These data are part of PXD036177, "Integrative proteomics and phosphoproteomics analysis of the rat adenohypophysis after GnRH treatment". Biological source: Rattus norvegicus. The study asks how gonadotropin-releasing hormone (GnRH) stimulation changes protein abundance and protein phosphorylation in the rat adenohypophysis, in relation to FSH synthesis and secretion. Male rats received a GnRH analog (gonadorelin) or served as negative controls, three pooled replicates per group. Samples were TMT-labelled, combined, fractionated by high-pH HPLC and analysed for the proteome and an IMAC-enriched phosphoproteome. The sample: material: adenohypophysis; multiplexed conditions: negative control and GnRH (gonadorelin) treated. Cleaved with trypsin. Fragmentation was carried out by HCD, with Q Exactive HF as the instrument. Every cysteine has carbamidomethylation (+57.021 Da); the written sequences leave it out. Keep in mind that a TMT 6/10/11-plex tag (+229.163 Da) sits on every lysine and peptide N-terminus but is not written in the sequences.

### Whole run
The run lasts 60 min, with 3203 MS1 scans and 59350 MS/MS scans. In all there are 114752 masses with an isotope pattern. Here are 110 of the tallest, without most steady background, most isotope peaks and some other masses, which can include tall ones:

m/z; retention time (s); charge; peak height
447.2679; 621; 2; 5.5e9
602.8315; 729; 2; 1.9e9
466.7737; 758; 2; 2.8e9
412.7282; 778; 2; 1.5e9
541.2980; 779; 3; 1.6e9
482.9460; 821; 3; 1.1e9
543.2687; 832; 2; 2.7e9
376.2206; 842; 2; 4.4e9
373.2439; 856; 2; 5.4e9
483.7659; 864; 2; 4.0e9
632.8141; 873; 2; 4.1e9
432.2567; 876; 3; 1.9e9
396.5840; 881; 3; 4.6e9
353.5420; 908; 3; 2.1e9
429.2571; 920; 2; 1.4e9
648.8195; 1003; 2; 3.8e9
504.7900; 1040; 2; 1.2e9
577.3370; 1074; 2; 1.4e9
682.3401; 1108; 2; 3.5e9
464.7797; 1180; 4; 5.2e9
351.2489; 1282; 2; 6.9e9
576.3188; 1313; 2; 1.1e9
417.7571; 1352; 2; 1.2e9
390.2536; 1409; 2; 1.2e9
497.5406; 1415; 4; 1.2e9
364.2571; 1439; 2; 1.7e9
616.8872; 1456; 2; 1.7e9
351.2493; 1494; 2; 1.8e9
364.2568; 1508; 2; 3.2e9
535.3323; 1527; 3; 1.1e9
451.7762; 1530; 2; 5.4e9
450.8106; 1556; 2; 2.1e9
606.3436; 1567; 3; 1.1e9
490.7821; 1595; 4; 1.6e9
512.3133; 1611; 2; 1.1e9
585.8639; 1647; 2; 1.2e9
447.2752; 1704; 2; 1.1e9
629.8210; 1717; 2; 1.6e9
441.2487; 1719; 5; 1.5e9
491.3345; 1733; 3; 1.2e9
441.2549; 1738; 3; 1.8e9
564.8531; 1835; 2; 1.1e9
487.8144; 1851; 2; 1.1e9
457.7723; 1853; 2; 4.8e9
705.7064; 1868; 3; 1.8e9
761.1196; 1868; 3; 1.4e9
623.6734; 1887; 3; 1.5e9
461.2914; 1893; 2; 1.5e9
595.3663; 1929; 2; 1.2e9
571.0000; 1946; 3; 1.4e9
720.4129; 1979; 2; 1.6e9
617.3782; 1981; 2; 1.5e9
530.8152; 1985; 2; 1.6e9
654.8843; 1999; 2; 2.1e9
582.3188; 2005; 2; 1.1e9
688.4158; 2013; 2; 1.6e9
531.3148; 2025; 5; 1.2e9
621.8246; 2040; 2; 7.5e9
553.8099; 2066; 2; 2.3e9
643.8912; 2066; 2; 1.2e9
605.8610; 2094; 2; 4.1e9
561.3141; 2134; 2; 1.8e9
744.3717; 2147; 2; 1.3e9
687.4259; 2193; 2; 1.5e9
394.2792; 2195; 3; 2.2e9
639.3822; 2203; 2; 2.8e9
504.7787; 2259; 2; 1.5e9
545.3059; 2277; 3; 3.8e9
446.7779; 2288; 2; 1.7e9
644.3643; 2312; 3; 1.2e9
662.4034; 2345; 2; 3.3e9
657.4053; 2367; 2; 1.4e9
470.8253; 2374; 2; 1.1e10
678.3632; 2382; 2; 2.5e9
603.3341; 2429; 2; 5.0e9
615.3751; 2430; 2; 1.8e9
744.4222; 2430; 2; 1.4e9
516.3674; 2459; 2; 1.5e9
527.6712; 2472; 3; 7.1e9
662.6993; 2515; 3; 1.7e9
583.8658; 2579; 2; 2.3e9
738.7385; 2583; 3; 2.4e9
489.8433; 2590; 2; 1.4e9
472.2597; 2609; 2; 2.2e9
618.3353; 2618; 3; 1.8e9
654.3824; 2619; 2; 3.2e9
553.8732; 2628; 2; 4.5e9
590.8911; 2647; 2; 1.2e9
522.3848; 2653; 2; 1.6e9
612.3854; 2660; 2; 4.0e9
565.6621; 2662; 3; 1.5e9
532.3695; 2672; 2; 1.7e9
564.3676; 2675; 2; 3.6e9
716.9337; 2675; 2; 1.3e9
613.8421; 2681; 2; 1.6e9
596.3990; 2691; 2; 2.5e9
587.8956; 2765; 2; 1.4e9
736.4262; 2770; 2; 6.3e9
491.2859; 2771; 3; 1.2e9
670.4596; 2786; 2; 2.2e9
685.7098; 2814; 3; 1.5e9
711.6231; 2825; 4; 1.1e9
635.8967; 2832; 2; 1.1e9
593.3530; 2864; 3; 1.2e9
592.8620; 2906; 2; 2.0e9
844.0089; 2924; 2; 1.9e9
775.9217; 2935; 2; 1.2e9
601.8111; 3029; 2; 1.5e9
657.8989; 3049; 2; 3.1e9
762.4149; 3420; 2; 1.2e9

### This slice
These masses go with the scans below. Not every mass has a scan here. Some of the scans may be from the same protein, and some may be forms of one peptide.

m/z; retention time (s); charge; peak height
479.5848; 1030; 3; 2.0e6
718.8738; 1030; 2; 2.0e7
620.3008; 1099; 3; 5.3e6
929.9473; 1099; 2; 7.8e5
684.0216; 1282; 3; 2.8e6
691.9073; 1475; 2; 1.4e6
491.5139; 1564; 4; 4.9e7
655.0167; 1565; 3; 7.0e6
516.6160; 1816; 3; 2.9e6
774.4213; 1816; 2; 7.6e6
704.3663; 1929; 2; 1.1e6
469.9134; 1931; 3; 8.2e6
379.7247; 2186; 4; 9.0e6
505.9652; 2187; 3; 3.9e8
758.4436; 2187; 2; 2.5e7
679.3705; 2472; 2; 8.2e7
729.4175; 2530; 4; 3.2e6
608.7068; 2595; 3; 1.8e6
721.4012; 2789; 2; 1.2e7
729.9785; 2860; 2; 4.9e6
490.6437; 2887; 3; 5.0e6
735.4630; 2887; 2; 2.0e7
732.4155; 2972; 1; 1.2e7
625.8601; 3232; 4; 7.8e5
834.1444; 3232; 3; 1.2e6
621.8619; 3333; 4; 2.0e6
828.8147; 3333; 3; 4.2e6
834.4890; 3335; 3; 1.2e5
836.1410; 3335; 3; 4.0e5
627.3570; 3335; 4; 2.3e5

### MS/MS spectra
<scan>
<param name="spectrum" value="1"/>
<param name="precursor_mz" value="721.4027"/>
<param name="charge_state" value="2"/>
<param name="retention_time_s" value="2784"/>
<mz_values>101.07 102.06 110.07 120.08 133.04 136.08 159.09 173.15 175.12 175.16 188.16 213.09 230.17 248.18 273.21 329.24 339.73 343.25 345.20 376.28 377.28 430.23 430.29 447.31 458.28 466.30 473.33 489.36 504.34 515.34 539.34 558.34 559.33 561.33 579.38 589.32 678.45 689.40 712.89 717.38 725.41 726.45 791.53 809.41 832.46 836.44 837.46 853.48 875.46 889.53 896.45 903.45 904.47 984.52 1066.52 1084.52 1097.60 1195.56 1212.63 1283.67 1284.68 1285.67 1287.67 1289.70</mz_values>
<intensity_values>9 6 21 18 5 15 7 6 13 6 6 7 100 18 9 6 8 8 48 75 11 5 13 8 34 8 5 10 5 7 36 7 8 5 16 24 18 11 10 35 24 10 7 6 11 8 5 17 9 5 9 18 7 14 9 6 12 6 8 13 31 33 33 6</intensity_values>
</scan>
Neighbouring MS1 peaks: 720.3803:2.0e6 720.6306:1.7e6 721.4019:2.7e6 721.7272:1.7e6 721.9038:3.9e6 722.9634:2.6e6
Annotation:
* 376.28 = y1 +K
* 539.34 = y2 +Y
* 725.41 = y3 +W
* 853.48 = y4 +Q
* 984.52 = y5 +M
* 1097.60 = y6 +L
* 345.20 = b1 +D
* 458.28 = b2 +L
* 589.32 = b3 +M
* 717.38 = b4 +Q
* 1066.52 = b6 +WY
* 430.29 = a2
* 712.89 = prec-NH3^2
* 101.07 = imm(Q)
* 136.08 = imm(Y)
* 159.09 = imm(W)
* 230.17 = tag ion
Peptide call: DLMQWYK
Confidence in the match: 99%

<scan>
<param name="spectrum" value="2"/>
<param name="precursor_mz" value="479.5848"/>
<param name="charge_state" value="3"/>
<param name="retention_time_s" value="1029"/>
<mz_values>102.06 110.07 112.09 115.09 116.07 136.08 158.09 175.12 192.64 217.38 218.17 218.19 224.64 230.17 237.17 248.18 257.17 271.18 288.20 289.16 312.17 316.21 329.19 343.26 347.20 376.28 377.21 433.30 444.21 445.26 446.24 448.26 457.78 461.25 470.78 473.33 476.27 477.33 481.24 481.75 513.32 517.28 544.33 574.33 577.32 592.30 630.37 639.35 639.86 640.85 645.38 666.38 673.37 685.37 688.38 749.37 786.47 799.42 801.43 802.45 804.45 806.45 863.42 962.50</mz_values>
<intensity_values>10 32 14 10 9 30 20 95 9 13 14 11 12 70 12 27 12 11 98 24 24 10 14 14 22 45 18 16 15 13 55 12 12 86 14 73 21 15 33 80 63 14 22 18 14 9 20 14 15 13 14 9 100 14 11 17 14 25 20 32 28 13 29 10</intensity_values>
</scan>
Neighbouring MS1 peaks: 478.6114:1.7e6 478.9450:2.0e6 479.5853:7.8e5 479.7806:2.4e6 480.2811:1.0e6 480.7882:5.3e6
Annotation:
* 175.12 = y1 +R
* 347.20 = y3 +TA
* 461.25 = y4 +N
* 574.33 = y5 +I
* 688.38 = y6 +N
* 481.24 = y9^2 +TGD
* 377.21 = b1 +M[Oxidation]
* 476.27 = b2 +V
* 577.32 = b3 +T
* 749.37 = b5 +GD
* 863.42 = b6 +N
* 158.09 = y1-NH3
* 329.19 = y3-H2O
* 685.37 = b5-CH4SO
* 799.42 = b6-CH4SO
* 112.09 = imm(R-NH3)
* 230.17 = tag ion
Peptide call: M[Oxidation]VTGDNINTAR
Confidence in the match: 99%

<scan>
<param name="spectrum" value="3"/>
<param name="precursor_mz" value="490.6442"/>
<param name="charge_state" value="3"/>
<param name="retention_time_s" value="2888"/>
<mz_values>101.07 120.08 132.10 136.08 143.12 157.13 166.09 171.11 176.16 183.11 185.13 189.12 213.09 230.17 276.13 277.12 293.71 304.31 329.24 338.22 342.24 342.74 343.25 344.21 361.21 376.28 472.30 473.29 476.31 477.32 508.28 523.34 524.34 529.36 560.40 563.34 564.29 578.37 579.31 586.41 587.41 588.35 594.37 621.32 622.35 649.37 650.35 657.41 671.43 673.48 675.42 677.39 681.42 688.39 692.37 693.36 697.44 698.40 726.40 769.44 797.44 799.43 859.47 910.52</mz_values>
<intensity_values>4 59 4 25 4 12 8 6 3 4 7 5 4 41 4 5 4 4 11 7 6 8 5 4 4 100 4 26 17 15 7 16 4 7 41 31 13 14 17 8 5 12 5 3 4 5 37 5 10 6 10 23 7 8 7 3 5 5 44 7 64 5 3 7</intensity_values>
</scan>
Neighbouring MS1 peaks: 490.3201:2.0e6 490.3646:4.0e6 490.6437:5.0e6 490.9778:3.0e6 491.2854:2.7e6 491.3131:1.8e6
Annotation:
* 376.28 = y1 +K
* 560.40 = y3 +AL
* 673.48 = y4 +L
* 329.24 = b1 +V
* 563.34 = b3 +YA
* 726.40 = b4 +Y
* 797.44 = b5 +A
* 910.52 = b6 +L
* 769.44 = a5
* 136.08 = imm(Y)
* 230.17 = tag ion
Peptide call: VYAYALALK
Confidence in the match: 99%
Looks chimeric with: MFAAFPTTK, charge 3, m/z 491.29; its peaks: y2 477.32, b2 508.28, y3 578.37, b3 579.31, b4 650.35, y4 675.42

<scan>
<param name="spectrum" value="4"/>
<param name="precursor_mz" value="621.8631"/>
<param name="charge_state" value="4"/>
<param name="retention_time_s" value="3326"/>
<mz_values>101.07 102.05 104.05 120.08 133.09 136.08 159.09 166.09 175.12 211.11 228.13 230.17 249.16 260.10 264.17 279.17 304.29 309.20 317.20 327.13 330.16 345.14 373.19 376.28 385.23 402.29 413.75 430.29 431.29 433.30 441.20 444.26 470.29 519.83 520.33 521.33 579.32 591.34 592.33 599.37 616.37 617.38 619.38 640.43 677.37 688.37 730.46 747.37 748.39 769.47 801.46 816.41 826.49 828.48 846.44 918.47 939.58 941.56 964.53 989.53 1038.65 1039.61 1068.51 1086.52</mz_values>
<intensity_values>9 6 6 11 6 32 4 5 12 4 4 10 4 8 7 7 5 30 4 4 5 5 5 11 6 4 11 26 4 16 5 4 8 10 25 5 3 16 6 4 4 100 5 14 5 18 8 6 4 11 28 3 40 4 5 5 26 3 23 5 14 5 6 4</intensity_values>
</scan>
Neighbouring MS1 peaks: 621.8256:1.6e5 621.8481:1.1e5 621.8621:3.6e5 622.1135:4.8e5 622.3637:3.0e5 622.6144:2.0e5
Annotation:
* 376.28 = y1 +K
* 433.30 = y2 +G
* 520.33 = y3 +S
* 617.38 = y4 +P
* 309.20 = y4^2
* 730.46 = y5 +L
* 317.20 = b1 +S
* 430.29 = b2 +I
* 640.43 = b4 +PL
* 769.47 = b5 +E
* 826.49 = b6 +G
* 939.58 = b7 +L
* 1038.65 = b8 +V
* 228.13 = internal VQ
* 260.10 = internal MQ
* 327.13 = internal QSE-H2O
* 330.16 = internal SEL
* 345.14 = internal QSE
* 373.19 = internal LMQ
* 101.07 = imm(Q)
* 102.05 = imm(E)
* 104.05 = imm(M)
* 230.17 = tag ion
Peptide call: SIPLEGLVQSELMQLPSGK
Confidence in the match: 99%

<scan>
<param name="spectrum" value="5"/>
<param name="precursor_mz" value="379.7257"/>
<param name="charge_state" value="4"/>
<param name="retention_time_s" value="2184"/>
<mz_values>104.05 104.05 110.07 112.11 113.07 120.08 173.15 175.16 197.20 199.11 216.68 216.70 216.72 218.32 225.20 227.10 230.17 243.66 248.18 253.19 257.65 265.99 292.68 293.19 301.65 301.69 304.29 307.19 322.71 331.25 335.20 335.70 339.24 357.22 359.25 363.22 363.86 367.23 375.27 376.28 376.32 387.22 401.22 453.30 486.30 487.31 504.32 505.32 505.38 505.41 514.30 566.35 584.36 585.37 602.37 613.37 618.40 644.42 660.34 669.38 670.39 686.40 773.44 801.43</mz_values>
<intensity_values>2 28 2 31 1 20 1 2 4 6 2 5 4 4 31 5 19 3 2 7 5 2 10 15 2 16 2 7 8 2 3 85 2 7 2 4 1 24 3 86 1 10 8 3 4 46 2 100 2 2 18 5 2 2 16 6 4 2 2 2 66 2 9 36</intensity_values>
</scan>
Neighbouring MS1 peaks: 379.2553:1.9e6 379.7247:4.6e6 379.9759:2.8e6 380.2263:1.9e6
Annotation:
* 376.28 = y1 +K
* 505.32 = y2 +E
* 602.37 = y3 +P
* 301.69 = y3^2
* 367.23 = b1 +H
* 514.30 = b2 +F
* 257.65 = b2^2
* 613.37 = b3 +V
* 307.19 = b3^2
* 670.39 = b4 +G
* 335.70 = b4^2
* 801.43 = b5 +M
* 401.22 = b5^2
* 359.25 = y1-NH3
* 487.31 = y2-H2O
* 584.36 = y3-H2O
* 292.68 = y3-H2O^2
* 339.24 = a1
* 486.30 = a2
* 585.37 = a3
* 773.44 = a5
* 199.11 = internal PE-CO
* 227.10 = internal PE
* 104.05 = imm(M)
* 110.07 = imm(H)
* 120.08 = imm(F)
* 230.17 = tag ion
Peptide call: HFVGMLPEK
Confidence in the match: 99%

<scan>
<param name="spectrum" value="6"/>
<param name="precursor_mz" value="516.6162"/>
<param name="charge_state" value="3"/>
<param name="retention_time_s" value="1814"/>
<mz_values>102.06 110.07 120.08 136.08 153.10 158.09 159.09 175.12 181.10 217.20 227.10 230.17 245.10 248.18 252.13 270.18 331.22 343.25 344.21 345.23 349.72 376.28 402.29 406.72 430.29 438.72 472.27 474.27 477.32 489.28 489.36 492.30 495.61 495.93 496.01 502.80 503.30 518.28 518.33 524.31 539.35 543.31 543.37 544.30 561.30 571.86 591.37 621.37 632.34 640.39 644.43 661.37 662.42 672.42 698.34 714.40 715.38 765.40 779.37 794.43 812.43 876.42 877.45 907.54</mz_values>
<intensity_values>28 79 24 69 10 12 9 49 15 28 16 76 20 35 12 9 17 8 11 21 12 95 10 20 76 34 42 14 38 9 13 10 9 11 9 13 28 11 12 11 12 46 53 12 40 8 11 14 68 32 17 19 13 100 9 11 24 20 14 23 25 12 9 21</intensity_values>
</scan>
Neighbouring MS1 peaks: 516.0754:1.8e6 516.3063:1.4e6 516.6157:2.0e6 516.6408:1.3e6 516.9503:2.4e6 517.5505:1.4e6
Annotation:
* 175.12 = y1 +R
* 345.23 = y3 +GL
* 474.27 = y4 +E
* 561.30 = y5 +S
* 632.34 = y6 +A
* 779.37 = y7 +M[Oxidation]
* 876.42 = y8 +P
* 438.72 = y8^2
* 331.22 = b1 +T
* 430.29 = b2 +V
* 543.37 = b3 +I
* 672.42 = b4 +E
* 158.09 = y1-NH3
* 715.38 = y7-CH4SO
* 812.43 = y8-CH4SO
* 406.72 = y8-CH4SO^2
* 402.29 = a2
* 102.06 = imm(E)
* 230.17 = tag ion
Peptide call: TVIEPM[Oxidation]ASEGLR
Confidence in the match: 99%

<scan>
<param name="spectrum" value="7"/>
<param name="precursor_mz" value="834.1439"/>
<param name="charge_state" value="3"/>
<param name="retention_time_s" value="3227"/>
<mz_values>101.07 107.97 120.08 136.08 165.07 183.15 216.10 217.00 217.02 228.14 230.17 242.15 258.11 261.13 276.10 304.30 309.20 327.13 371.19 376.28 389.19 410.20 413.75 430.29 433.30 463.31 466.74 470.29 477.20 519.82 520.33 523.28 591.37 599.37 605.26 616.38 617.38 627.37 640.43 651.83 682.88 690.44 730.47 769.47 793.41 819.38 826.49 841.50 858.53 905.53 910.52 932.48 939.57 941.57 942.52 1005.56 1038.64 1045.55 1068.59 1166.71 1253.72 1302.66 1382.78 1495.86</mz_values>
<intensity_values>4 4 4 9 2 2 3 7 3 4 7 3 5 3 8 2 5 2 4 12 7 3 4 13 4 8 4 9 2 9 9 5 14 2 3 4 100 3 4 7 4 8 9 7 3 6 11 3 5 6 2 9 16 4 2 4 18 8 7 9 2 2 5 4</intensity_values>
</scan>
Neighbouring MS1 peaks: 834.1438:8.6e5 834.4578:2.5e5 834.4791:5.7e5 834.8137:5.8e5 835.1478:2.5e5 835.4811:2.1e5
Relative to scan 4, this peptide measures about 15.99 Da heavier. The peaks in common include that scan's b7, b8, y1, y2, y3, y4, y4^2 and y5.
Annotation:
* 376.28 = y1 +K
* 433.30 = y2 +G
* 520.33 = y3 +S
* 617.38 = y4 +P
* 309.20 = y4^2
* 730.47 = y5 +L
* 858.53 = y6 +Q
* 1005.56 = y7 +M[Oxidation]
* 430.29 = b2 +SI
* 640.43 = b4 +PL
* 769.47 = b5 +E
* 826.49 = b6 +G
* 939.57 = b7 +L
* 1038.64 = b8 +V
* 1166.71 = b9 +Q
* 1253.72 = b10 +S
* 1382.78 = b11 +E
* 1495.86 = b12 +L
* 599.37 = y4-H2O
* 841.50 = y6-NH3
* 941.57 = y7-CH4SO
* 216.10 = internal QS
* 228.14 = internal VQ
* 242.15 = internal QL
* 261.13 = internal LM[Oxidation]
* 276.10 = internal M[Oxidation]Q
* 389.19 = internal LM[Oxidation]Q
* 477.20 = internal SELM[Oxidation]
* 101.07 = imm(Q)
* 230.17 = tag ion
Peptide call: SIPLEGLVQSELM[Oxidation]QLPSGK
Confidence in the match: 99%

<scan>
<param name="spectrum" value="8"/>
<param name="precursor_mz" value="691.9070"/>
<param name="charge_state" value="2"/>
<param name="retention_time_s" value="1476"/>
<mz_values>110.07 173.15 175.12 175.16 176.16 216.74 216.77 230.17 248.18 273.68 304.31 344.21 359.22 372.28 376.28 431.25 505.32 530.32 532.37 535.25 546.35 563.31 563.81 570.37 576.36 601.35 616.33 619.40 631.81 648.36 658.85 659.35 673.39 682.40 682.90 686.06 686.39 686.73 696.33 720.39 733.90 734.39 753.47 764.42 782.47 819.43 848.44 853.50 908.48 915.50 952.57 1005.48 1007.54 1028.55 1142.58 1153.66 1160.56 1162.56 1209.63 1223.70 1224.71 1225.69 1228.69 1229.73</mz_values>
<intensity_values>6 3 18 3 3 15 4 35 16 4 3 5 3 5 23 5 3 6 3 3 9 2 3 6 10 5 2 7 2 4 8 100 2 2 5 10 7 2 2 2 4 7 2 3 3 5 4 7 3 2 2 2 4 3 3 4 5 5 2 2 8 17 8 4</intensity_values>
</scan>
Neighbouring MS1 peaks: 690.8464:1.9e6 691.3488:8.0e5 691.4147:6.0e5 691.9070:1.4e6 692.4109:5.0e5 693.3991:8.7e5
Annotation:
* 376.28 = y1 +K
* 532.37 = y3 +GV
* 619.40 = y4 +S
* 782.47 = y5 +Y
* 853.50 = y6 +A
* 952.57 = y7 +V
* 344.21 = b1 +N
* 431.25 = b2 +S
* 530.32 = b3 +V
* 601.35 = b4 +A
* 764.42 = b5 +Y
* 908.48 = b7 +SG
* 1007.54 = b8 +V
* 682.90 = prec-H2O^2
* 230.17 = tag ion
Peptide call: NSVAYSGVK
Confidence in the match: 99%

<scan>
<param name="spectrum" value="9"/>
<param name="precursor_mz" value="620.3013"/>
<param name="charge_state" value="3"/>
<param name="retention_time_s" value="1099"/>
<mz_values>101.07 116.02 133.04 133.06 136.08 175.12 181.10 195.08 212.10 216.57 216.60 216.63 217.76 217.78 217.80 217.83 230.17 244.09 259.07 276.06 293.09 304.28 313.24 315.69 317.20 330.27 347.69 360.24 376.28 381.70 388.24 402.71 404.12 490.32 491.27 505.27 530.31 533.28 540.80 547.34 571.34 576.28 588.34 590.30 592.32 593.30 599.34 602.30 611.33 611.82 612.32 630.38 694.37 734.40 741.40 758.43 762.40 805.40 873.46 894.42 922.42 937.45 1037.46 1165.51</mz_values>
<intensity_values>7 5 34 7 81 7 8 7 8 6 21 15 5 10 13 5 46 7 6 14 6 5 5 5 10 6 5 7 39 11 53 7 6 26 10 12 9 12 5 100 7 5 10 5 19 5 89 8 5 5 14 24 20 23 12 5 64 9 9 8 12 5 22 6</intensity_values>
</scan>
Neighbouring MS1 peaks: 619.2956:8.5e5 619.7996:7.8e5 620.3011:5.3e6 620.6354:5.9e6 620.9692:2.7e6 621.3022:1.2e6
Annotation:
* 376.28 = y1 +K
* 490.32 = y2 +N
* 547.34 = y3 +G
* 694.37 = y4 +M[Oxidation]
* 347.69 = y4^2
* 937.45 = y6 +DQ
* 317.20 = b1 +S
* 388.24 = b2 +A
* 599.34 = b4 +PN
* 762.40 = b5 +Y
* 922.42 = b6 +C
* 1037.46 = b7 +D
* 1165.51 = b8 +Q
* 530.31 = y3-NH3
* 630.38 = y4-CH4SO
* 315.69 = y4-CH4SO^2
* 805.40 = y5-NH3
* 873.46 = y6-CH4SO
* 360.24 = a2
* 571.34 = a4
* 734.40 = a5
* 212.10 = internal PN
* 244.09 = internal DQ
* 276.06 = internal CD
* 404.12 = internal CDQ
* 101.07 = imm(Q)
* 133.04 = imm(C(cam))
* 136.08 = imm(Y)
* 230.17 = tag ion
Peptide call: SAPNYCDQM[Oxidation]GNK
Confidence in the match: 99%

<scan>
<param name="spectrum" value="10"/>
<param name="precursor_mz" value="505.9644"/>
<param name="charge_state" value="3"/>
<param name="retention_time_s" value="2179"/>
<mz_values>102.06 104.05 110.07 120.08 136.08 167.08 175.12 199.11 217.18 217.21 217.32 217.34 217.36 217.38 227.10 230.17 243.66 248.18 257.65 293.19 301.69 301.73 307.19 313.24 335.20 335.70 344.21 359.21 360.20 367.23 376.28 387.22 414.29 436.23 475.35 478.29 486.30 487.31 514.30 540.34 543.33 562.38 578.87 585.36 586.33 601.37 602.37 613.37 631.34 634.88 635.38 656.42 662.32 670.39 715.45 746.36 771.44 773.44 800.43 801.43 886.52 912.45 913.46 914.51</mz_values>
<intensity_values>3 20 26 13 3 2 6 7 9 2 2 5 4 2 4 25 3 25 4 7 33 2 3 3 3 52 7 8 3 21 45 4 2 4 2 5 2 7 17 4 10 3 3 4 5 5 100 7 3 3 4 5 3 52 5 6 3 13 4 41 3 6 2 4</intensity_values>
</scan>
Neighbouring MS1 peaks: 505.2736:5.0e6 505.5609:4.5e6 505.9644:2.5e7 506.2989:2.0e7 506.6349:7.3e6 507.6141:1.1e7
The same neutral mass as scan 5, at another charge and at about the same time. Recurring here: that scan's b3, b3^2, b4, b4^2, b5, y1, y3 and y3^2.
Annotation:
* 376.28 = y1 +K
* 602.37 = y3 +PE
* 301.69 = y3^2
* 715.45 = y4 +L
* 367.23 = b1 +H
* 514.30 = b2 +F
* 257.65 = b2^2
* 613.37 = b3 +V
* 307.19 = b3^2
* 670.39 = b4 +G
* 335.70 = b4^2
* 801.43 = b5 +M
* 914.51 = b6 +L
* 487.31 = y2-H2O
* 486.30 = a2
* 773.44 = a5
* 886.52 = a6
* 199.11 = internal PE-CO
* 227.10 = internal PE
* 102.06 = imm(E)
* 104.05 = imm(M)
* 110.07 = imm(H)
* 120.08 = imm(F)
* 230.17 = tag ion
Peptide call: HFVGMLPEK
Confidence in the match: 99%
Looks chimeric with: ALELDGQSVK, charge 3, m/z 506.64; its peaks: b2 414.29, y2 475.35, b3 543.33, y3 562.38, b4 656.42, b5 771.44

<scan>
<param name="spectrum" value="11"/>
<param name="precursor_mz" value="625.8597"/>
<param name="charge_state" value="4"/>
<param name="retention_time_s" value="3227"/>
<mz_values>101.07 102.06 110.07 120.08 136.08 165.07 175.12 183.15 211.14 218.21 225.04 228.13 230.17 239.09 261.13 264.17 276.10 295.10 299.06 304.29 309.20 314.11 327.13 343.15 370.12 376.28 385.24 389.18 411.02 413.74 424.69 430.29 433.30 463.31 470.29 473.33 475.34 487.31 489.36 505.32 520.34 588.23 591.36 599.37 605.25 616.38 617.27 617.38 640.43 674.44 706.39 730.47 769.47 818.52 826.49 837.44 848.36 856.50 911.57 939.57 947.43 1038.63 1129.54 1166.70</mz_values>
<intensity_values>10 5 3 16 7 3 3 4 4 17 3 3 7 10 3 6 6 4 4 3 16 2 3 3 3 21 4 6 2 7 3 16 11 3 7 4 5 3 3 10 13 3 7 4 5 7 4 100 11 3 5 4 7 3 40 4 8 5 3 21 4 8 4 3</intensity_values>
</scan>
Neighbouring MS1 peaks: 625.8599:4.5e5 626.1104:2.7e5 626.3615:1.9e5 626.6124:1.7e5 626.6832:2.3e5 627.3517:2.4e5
Same neutral mass as scan 7, in a different charge state and at about the same time. Shared peaks include scan 7's b8, b9, y1, y2, y3, y4, y4^2 and y5.
Annotation:
* 376.28 = y1 +K
* 433.30 = y2 +G
* 520.34 = y3 +S
* 617.38 = y4 +P
* 309.20 = y4^2
* 730.47 = y5 +L
* 430.29 = b2 +SI
* 640.43 = b4 +PL
* 769.47 = b5 +E
* 826.49 = b6 +G
* 939.57 = b7 +L
* 1038.63 = b8 +V
* 1166.70 = b9 +Q
* 599.37 = y4-H2O
* 911.57 = a7
* 183.15 = internal IP-CO
* 211.14 = internal IP
* 228.13 = internal VQ
* 261.13 = internal LM[Oxidation]
* 276.10 = internal M[Oxidation]Q
* 389.18 = internal LM[Oxidation]Q
* 101.07 = imm(Q)
* 102.06 = imm(E)
* 230.17 = tag ion
Peptide call: SIPLEGLVQSELM[Oxidation]QLPSGK
Confidence in the match: 99%

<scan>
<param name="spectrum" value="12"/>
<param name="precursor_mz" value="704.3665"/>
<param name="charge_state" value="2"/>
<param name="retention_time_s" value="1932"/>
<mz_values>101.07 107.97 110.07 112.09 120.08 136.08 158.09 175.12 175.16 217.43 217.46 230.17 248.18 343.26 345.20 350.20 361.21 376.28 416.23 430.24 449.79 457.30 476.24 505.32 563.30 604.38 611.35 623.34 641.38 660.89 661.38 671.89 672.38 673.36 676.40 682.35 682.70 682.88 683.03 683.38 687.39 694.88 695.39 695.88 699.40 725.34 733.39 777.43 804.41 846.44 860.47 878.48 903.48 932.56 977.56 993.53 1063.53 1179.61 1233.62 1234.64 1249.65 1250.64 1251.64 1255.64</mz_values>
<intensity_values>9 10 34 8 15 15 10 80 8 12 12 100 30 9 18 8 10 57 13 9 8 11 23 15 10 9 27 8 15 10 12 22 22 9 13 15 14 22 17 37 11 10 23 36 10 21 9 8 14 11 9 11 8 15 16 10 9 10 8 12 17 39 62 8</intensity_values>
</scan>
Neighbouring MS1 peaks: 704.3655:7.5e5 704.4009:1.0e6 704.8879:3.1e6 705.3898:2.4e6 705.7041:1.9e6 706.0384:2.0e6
Annotation:
* 175.12 = y1 +R
* 683.38 = y5
* 1063.53 = y8 +QHD
* 345.20 = b1 +D
* 725.34 = b4 +QHD
* 1233.62 = b8
* 158.09 = y1-NH3
* 101.07 = imm(Q)
* 110.07 = imm(H)
* 112.09 = imm(R-NH3)
* 120.08 = imm(F)
* 230.17 = tag ion
Peptide call: DQHDTFFLR
Confidence in the match: 90%

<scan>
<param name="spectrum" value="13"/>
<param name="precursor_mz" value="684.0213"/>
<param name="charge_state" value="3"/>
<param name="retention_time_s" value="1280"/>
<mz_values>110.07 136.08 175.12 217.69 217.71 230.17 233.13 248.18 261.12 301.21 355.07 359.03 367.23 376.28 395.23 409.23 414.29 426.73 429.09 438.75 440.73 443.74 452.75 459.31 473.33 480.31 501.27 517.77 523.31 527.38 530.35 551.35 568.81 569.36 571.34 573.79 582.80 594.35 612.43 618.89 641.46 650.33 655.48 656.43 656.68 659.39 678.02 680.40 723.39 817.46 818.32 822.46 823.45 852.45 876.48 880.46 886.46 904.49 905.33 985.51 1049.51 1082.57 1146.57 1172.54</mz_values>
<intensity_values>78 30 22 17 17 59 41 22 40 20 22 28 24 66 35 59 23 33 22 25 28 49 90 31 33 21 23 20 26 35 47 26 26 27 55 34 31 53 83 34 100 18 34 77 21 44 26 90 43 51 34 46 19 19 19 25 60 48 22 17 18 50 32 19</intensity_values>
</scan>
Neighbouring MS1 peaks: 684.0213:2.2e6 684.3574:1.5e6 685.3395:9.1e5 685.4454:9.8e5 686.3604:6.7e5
Annotation:
* 376.28 = y1 +K
* 523.31 = y2 +M[Oxidation]
* 594.35 = y3 +A
* 723.39 = y4 +E
* 886.46 = y5 +Y
* 1049.51 = y6 +Y
* 1146.57 = y7 +P
* 573.79 = y7^2
* 367.23 = b1 +H
* 480.31 = b2 +L
* 551.35 = b3 +A
* 680.40 = b4 +E
* 817.46 = b5 +H
* 409.23 = b5^2
* 904.49 = b6 +S
* 452.75 = b6^2
* 501.27 = b7^2 +P
* 582.80 = b8^2 +Y
* 459.31 = y2-CH4SO
* 530.35 = y3-CH4SO
* 659.39 = y4-CH4SO
* 822.46 = y5-CH4SO
* 1082.57 = y7-CH4SO
* 443.74 = b6-H2O^2
* 678.02 = prec-H2O^3
* 233.13 = internal PY-CO
* 261.12 = internal PY
* 110.07 = imm(H)
* 136.08 = imm(Y)
* 230.17 = tag ion
Peptide call: HLAEHSPYYEAM[Oxidation]K
Confidence in the match: 99%

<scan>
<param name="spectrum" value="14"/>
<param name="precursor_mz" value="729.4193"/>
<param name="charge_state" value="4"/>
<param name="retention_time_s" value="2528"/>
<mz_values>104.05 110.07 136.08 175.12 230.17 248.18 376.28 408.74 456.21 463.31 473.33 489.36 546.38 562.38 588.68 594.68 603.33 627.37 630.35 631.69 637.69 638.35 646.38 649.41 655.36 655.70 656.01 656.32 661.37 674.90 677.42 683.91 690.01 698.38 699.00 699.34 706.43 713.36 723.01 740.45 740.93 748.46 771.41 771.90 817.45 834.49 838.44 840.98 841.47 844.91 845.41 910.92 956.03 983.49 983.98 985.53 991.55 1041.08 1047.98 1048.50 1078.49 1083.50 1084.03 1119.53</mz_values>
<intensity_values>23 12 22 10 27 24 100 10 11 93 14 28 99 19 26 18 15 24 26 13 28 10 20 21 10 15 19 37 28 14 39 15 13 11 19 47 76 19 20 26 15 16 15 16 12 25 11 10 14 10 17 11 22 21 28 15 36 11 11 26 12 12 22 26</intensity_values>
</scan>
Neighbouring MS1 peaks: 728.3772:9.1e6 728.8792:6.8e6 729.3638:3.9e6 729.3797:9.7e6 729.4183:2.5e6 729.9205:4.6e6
Annotation:
* 376.28 = y1 +K
* 463.31 = y2 +S
* 562.38 = y3 +V
* 649.41 = y4 +S
* 706.43 = y5 +G
* 834.49 = y6 +Q
* 627.37 = b7^2
* 683.91 = b8^2 +I
* 740.45 = b9^2 +I
* 840.98 = b11^2 +SN
* 594.68 = b12^3 +T
* 956.03 = b13^2 +E
* 637.69 = b13^3
* 991.55 = b14^2 +A
* 661.37 = b14^3
* 1041.08 = b15^2 +V
* 408.74 = y6-H2O^2
* 674.90 = b8-H2O^2
* 110.07 = imm(H)
* 230.17 = tag ion
Peptide call: KEEALHSIISNTEAVQGSVSK
Confidence in the match: 99%

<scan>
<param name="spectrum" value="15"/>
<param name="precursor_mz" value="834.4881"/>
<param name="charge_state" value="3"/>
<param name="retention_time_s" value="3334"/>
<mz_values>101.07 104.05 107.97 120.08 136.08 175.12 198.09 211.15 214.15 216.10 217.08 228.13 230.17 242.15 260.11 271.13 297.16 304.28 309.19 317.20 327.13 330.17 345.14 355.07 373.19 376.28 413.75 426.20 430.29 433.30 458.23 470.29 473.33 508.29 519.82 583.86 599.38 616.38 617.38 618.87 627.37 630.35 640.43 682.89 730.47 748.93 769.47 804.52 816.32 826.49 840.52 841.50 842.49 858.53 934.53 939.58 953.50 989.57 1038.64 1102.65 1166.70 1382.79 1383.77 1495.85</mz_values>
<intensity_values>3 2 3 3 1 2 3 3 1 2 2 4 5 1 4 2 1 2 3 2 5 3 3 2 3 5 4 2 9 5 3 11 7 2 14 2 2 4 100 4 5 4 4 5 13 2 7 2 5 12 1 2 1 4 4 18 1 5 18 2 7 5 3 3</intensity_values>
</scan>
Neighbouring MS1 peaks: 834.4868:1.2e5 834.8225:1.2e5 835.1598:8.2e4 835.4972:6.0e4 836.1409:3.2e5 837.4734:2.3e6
Annotation:
* 376.28 = y1 +K
* 433.30 = y2 +G
* 617.38 = y4 +PS
* 309.19 = y4^2
* 730.47 = y5 +L
* 858.53 = y6 +Q
* 317.20 = b1 +S
* 430.29 = b2 +I
* 640.43 = b4 +PL
* 769.47 = b5 +E
* 826.49 = b6 +G
* 939.58 = b7 +L
* 1038.64 = b8 +V
* 1166.70 = b9 +Q
* 1495.85 = b12 +SEL
* 599.38 = y4-H2O
* 840.52 = y6-H2O
* 841.50 = y6-NH3
* 198.09 = internal QS-H2O
* 211.15 = internal IP
* 214.15 = internal QL-CO
* 216.10 = internal QS
* 217.08 = internal SE
* 228.13 = internal VQ
* 242.15 = internal QL
* 327.13 = internal QSE-H2O
* 330.17 = internal SEL
* 345.14 = internal QSE
* 458.23 = internal QSEL
* 101.07 = imm(Q)
* 104.05 = imm(M)
* 230.17 = tag ion
Peptide call: SIPLEGLVQSELM[Oxidation]QLPSGK via the M+1 peak
Confidence in the match: 90%

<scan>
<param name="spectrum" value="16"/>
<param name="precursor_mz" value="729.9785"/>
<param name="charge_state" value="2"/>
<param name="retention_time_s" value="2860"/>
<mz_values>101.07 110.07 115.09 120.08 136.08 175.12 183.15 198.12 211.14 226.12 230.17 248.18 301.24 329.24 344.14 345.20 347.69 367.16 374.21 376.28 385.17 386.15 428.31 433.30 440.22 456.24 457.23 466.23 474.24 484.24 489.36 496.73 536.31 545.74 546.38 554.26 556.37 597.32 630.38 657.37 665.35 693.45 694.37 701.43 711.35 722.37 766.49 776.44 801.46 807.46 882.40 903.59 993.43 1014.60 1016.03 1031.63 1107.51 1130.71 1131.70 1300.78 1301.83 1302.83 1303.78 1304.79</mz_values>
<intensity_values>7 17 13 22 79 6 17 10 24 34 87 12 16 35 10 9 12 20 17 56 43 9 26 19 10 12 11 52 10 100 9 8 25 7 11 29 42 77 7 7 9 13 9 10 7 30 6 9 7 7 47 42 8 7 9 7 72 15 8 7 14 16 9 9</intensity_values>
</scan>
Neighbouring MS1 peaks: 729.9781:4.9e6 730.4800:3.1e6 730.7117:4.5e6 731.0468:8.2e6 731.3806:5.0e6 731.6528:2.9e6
Annotation:
* 376.28 = y1 +K
* 433.30 = y2 +G
* 546.38 = y3 +L
* 693.45 = y4 +F
* 903.59 = y6 +PI
* 1130.71 = y8 +VQ
* 329.24 = b1 +V
* 428.31 = b2 +V
* 556.37 = b3 +Q
* 301.24 = a1
* 101.07 = imm(Q)
* 120.08 = imm(F)
* 230.17 = tag ion
Peptide call: VVQPIFLGK
Confidence in the match: 99%

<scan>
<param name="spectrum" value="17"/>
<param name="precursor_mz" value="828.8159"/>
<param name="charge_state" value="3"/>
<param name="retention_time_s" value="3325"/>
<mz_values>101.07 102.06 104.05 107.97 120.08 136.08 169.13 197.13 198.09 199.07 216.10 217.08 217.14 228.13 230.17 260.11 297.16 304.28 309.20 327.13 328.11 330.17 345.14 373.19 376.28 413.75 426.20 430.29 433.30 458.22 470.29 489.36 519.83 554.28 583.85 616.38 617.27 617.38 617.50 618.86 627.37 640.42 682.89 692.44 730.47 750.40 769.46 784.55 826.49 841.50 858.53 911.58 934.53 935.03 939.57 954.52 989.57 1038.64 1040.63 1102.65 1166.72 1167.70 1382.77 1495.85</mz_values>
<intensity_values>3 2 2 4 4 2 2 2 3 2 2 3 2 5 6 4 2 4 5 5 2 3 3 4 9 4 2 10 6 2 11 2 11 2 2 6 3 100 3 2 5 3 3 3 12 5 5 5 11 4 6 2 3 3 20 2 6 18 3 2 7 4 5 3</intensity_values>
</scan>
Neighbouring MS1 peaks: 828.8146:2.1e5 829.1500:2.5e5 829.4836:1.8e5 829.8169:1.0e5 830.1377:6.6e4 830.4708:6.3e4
The same neutral mass as scan 4, at another charge and at about the same time. Recurring here: scan 4's b6, b7, b8, y1, y2, y4, y4^2 and y5.
Annotation:
* 376.28 = y1 +K
* 433.30 = y2 +G
* 617.38 = y4 +PS
* 309.20 = y4^2
* 730.47 = y5 +L
* 858.53 = y6 +Q
* 989.57 = y7 +M
* 1102.65 = y8 +L
* 430.29 = b2 +SI
* 640.42 = b4 +PL
* 769.46 = b5 +E
* 826.49 = b6 +G
* 939.57 = b7 +L
* 1038.64 = b8 +V
* 1166.72 = b9 +Q
* 1382.77 = b11 +SE
* 1495.85 = b12 +L
* 841.50 = y6-NH3
* 911.58 = a7
* 198.09 = internal QS-H2O
* 199.07 = internal SE-H2O
* 216.10 = internal QS
* 217.08 = internal SE
* 228.13 = internal VQ
* 260.11 = internal MQ
* 330.17 = internal SEL
* 373.19 = internal LMQ
* 458.22 = internal QSEL
* 101.07 = imm(Q)
* 102.06 = imm(E)
* 104.05 = imm(M)
* 230.17 = tag ion
Peptide call: SIPLEGLVQSELMQLPSGK
Confidence in the match: 99%

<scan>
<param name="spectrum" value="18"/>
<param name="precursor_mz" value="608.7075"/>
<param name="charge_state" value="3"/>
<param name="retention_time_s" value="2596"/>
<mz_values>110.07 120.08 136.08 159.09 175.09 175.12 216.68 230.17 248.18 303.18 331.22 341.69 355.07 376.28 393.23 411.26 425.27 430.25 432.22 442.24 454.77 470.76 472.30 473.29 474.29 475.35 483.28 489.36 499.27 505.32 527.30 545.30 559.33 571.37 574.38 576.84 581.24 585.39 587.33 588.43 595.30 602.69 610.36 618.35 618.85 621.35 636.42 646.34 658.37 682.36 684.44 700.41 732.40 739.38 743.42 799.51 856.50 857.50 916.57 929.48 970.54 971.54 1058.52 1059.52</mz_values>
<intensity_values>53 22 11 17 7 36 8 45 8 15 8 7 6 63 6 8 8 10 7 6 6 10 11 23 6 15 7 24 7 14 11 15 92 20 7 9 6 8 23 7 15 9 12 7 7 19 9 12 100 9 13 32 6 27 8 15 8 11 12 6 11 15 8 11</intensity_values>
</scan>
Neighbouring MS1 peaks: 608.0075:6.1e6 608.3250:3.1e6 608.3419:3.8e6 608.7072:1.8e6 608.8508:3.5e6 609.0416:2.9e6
Annotation: no ion series assigned
Peptide call: no reliable match
A peptide near this m/z would explain some peaks: ELLDVGNIGHLEQR, charge 3, m/z 608.01; its peaks: y1 175.12, y2 303.18, y3 432.22, b2 472.30, y4 545.30, y5 682.36, b4 700.41, y6 739.38, b6 856.50, b7 970.54

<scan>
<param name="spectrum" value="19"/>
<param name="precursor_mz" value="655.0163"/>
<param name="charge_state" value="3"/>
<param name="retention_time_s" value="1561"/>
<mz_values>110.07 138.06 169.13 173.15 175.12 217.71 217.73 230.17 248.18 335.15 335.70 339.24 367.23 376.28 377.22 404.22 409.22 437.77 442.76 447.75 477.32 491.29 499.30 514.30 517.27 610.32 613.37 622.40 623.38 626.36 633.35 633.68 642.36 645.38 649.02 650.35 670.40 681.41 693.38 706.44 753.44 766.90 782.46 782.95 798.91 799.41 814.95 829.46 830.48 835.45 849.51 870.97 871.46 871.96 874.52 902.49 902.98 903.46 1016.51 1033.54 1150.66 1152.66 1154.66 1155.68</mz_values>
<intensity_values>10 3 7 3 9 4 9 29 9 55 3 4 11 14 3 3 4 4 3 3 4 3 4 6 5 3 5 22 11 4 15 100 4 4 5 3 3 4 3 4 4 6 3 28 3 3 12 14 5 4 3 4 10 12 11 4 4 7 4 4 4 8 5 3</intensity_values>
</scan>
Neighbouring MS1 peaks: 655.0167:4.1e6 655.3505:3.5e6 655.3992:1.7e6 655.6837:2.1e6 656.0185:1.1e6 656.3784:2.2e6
Against scan 5, this peptide measures about 447.15 Da heavier. The peaks in common include scan 5's b1, b2, b3 and b4^2.
Annotation:
* 175.12 = y1 +R
* 335.15 = y2 +C
* 404.22 = y4^2 +KD
* 1033.54 = y6 +PE
* 517.27 = y6^2
* 798.91 = y11^2
* 367.23 = b1 +H
* 514.30 = b2 +F
* 613.37 = b3 +V
* 335.70 = b4^2 +G
* 409.22 = b5^2 +M[Oxidation]
* 814.95 = b10^2
* 1016.51 = y6-NH3
* 799.41 = b5-H2O
* 339.24 = a1
* 633.68 = prec-CH4SO^3
* 649.02 = prec-H2O^3
* 110.07 = imm(H)
* 230.17 = tag ion
Peptide call: HFVGM[Oxidation]LPEKDCR
Confidence in the match: 99%

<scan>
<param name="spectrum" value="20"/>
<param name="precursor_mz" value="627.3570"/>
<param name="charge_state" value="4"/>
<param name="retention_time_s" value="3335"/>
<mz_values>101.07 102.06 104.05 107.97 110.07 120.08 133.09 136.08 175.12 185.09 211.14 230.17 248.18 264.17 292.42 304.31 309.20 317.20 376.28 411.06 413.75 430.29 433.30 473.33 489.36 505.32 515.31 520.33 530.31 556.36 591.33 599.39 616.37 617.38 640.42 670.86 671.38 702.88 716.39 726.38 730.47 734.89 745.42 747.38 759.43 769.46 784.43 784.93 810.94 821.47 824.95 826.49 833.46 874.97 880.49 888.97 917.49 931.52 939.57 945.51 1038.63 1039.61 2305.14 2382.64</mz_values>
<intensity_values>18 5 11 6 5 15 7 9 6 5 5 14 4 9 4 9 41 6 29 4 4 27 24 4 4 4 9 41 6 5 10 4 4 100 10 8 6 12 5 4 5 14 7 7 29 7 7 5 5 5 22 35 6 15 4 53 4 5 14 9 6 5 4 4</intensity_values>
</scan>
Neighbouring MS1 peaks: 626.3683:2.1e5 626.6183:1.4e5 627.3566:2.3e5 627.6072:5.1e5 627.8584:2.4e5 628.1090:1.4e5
Compared with scan 17, this peptide measures about 21.97 Da heavier. Shared peaks include scan 17's b6, b7, b8, y1, y2, y4, y4^2 and y5.
Annotation:
* 376.28 = y1 +K
* 433.30 = y2 +G
* 520.33 = y3 +S
* 617.38 = y4 +P
* 309.20 = y4^2
* 730.47 = y5 +L
* 670.86 = y10^2
* 734.89 = y11^2 +Q
* 317.20 = b1 +S
* 430.29 = b2 +I
* 640.42 = b4 +PL
* 769.46 = b5 +E
* 826.49 = b6 +G
* 939.57 = b7 +L
* 1038.63 = b8 +V
* 726.38 = y11-NH3^2
* 185.09 = internal PS
* 211.14 = internal IP
* 101.07 = imm(Q)
* 102.06 = imm(E)
* 104.05 = imm(M)
* 230.17 = tag ion
Peptide call: SIPLEGLVQSELMQLPSGK plus a sodium ion in place of a proton (+21.982 Da), site not determined
Confidence in the match: 90%

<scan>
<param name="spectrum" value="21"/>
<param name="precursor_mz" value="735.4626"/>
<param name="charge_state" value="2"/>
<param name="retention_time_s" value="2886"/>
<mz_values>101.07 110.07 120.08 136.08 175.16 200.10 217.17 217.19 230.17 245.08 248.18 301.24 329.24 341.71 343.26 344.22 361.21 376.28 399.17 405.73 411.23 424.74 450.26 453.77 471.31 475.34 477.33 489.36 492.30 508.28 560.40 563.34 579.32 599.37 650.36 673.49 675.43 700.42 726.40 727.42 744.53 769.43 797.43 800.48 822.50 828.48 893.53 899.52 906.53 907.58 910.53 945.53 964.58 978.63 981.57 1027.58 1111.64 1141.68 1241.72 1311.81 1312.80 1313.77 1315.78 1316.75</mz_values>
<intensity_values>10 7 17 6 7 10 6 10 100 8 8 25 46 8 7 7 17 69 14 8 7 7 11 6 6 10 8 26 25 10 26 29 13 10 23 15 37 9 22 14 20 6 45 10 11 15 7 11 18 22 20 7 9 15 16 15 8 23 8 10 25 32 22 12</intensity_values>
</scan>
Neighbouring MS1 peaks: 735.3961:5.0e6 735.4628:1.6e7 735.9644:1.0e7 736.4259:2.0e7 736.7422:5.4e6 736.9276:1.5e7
The same neutral mass as scan 3, at another charge and at about the same time. The peaks in common include that scan's b1, b3, b4, b5, b6, y1, y3 and y4.
Annotation:
* 376.28 = y1 +K
* 489.36 = y2 +L
* 560.40 = y3 +A
* 673.49 = y4 +L
* 744.53 = y5 +A
* 907.58 = y6 +Y
* 978.63 = y7 +A
* 1141.68 = y8 +Y
* 329.24 = b1 +V
* 492.30 = b2 +Y
* 563.34 = b3 +A
* 726.40 = b4 +Y
* 797.43 = b5 +A
* 910.53 = b6 +L
* 981.57 = b7 +A
* 301.24 = a1
* 136.08 = imm(Y)
* 230.17 = tag ion
Peptide call: VYAYALALK
Confidence in the match: 99%
Looks chimeric with: MFAAFPTTK, charge 2, m/z 736.42; its peaks: y2 477.33, b2 508.28, b3 579.32, b4 650.36, y4 675.43, y5 822.50, y6 893.53, y8 1111.64

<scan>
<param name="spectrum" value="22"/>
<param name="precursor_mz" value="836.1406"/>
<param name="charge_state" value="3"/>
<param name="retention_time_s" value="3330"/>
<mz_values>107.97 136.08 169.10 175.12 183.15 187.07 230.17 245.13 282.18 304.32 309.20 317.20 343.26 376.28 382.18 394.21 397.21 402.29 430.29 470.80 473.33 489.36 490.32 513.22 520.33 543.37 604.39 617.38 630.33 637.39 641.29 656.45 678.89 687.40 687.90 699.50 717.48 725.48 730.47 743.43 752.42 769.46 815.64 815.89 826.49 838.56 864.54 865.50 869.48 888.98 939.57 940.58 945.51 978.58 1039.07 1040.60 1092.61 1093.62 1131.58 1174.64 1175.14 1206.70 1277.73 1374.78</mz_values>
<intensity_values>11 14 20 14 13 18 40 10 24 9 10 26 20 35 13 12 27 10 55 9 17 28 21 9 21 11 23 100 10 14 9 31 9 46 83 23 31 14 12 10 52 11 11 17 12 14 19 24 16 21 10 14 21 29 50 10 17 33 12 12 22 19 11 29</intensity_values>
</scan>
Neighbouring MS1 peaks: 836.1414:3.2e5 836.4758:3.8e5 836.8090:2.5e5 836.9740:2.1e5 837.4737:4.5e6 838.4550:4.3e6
Same neutral mass as scan 20, in a different charge state and at about the same time. Shared peaks include scan 20's b5, b6, b7, y1, y3, y4, y4^2 and y5.
Annotation:
* 376.28 = y1 +K
* 520.33 = y3 +SG
* 617.38 = y4 +P
* 309.20 = y4^2
* 730.47 = y5 +L
* 869.48 = y14^2
* 1039.07 = y17^2 +PLE
* 317.20 = b1 +S
* 430.29 = b2 +I
* 769.46 = b5 +PLE
* 826.49 = b6 +G
* 939.57 = b7 +L
* 402.29 = a2
* 397.21 = internal PLEG
* 230.17 = tag ion
Peptide call: SIPLEGLVQSELMQLPSGK plus a sodium ion in place of a proton (+21.982 Da), site not determined
Confidence in the match: 90%

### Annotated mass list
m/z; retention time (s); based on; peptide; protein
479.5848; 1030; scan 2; M[Oxidation]VTGDNINTAR; Atp2b1 (or a close relative)
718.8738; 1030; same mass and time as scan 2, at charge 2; M[Oxidation]VTGDNINTAR; Atp2b1 (or a close relative)
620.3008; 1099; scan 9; SAPNYCDQM[Oxidation]GNK; Ppp5c
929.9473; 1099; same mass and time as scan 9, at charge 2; SAPNYCDQM[Oxidation]GNK; Ppp5c
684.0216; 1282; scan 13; HLAEHSPYYEAM[Oxidation]K; Trap1
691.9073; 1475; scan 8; NSVAYSGVK; Atp2b1
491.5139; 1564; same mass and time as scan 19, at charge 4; HFVGM[Oxidation]LPEKDCR; Dstn
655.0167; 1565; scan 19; HFVGM[Oxidation]LPEKDCR; Dstn
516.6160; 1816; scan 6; TVIEPM[Oxidation]ASEGLR; Atp2b1
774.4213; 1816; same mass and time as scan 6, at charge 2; TVIEPM[Oxidation]ASEGLR; Atp2b1
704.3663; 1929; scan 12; DQHDTFFLR; Farsa
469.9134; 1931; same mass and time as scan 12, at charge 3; DQHDTFFLR; Farsa
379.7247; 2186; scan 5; HFVGMLPEK; Dstn
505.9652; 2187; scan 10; HFVGMLPEK; Dstn
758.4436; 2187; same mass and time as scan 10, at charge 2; HFVGMLPEK; Dstn
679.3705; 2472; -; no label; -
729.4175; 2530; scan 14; KEEALHSIISNTEAVQGSVSK; Trap1
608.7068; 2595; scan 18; no label; -
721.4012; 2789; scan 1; DLMQWYK; Ppp5c
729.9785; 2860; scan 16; VVQPIFLGK; Abcc4
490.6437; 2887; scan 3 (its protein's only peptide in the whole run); VYAYALALK; Nudt5 (rests on one peptide)
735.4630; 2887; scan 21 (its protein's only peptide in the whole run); VYAYALALK; Nudt5 (rests on one peptide)
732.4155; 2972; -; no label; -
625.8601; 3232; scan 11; SIPLEGLVQSELM[Oxidation]QLPSGK; Farsa
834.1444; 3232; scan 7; SIPLEGLVQSELM[Oxidation]QLPSGK; Farsa
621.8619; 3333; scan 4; SIPLEGLVQSELMQLPSGK; Farsa
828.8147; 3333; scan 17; SIPLEGLVQSELMQLPSGK; Farsa
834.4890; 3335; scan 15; SIPLEGLVQSELM[Oxidation]QLPSGK via the M+1 peak; Farsa
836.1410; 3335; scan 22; SIPLEGLVQSELMQLPSGK with a sodium ion in place of a proton (+21.982 Da); the site is not settled; Farsa
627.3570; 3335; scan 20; SIPLEGLVQSELMQLPSGK plus a sodium ion in place of a proton (+21.982 Da), site not determined; Farsa

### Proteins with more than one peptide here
- Scans 1 and 9: 2 peptides of Serine/threonine-protein phosphatase 5 (Ppp5c, P53042). These scans cover residues 193-199 and 447-458 of its 499 residues.
- Scans 2, 6 and 8: 3 peptides of Plasma membrane calcium-transporting ATPase 1 (Atp2b1, P11505). These scans cover residues 7-15, 635-646 and 706-716 of its 1220 residues. 1 of the peptides could also come from a close relative.
- Scans 4, 7, 11, 12, 15, 17, 20 and 22: 2 peptides of Phenylalanine--tRNA ligase alpha subunit (Farsa, Q505J8). These scans cover residues 83-101 and 272-280 of its 508 residues.
- Scans 5, 10 and 19: 2 peptides of Destrin (Dstn, Q7M0E3). These scans cover residues 70-81 of its 165 residues.
- Scans 13 and 14: 2 peptides of Heat shock protein 75 kDa, mitochondrial (Trap1, Q5XHZ0). These scans cover residues 69-89 and 508-520 of its 706 residues.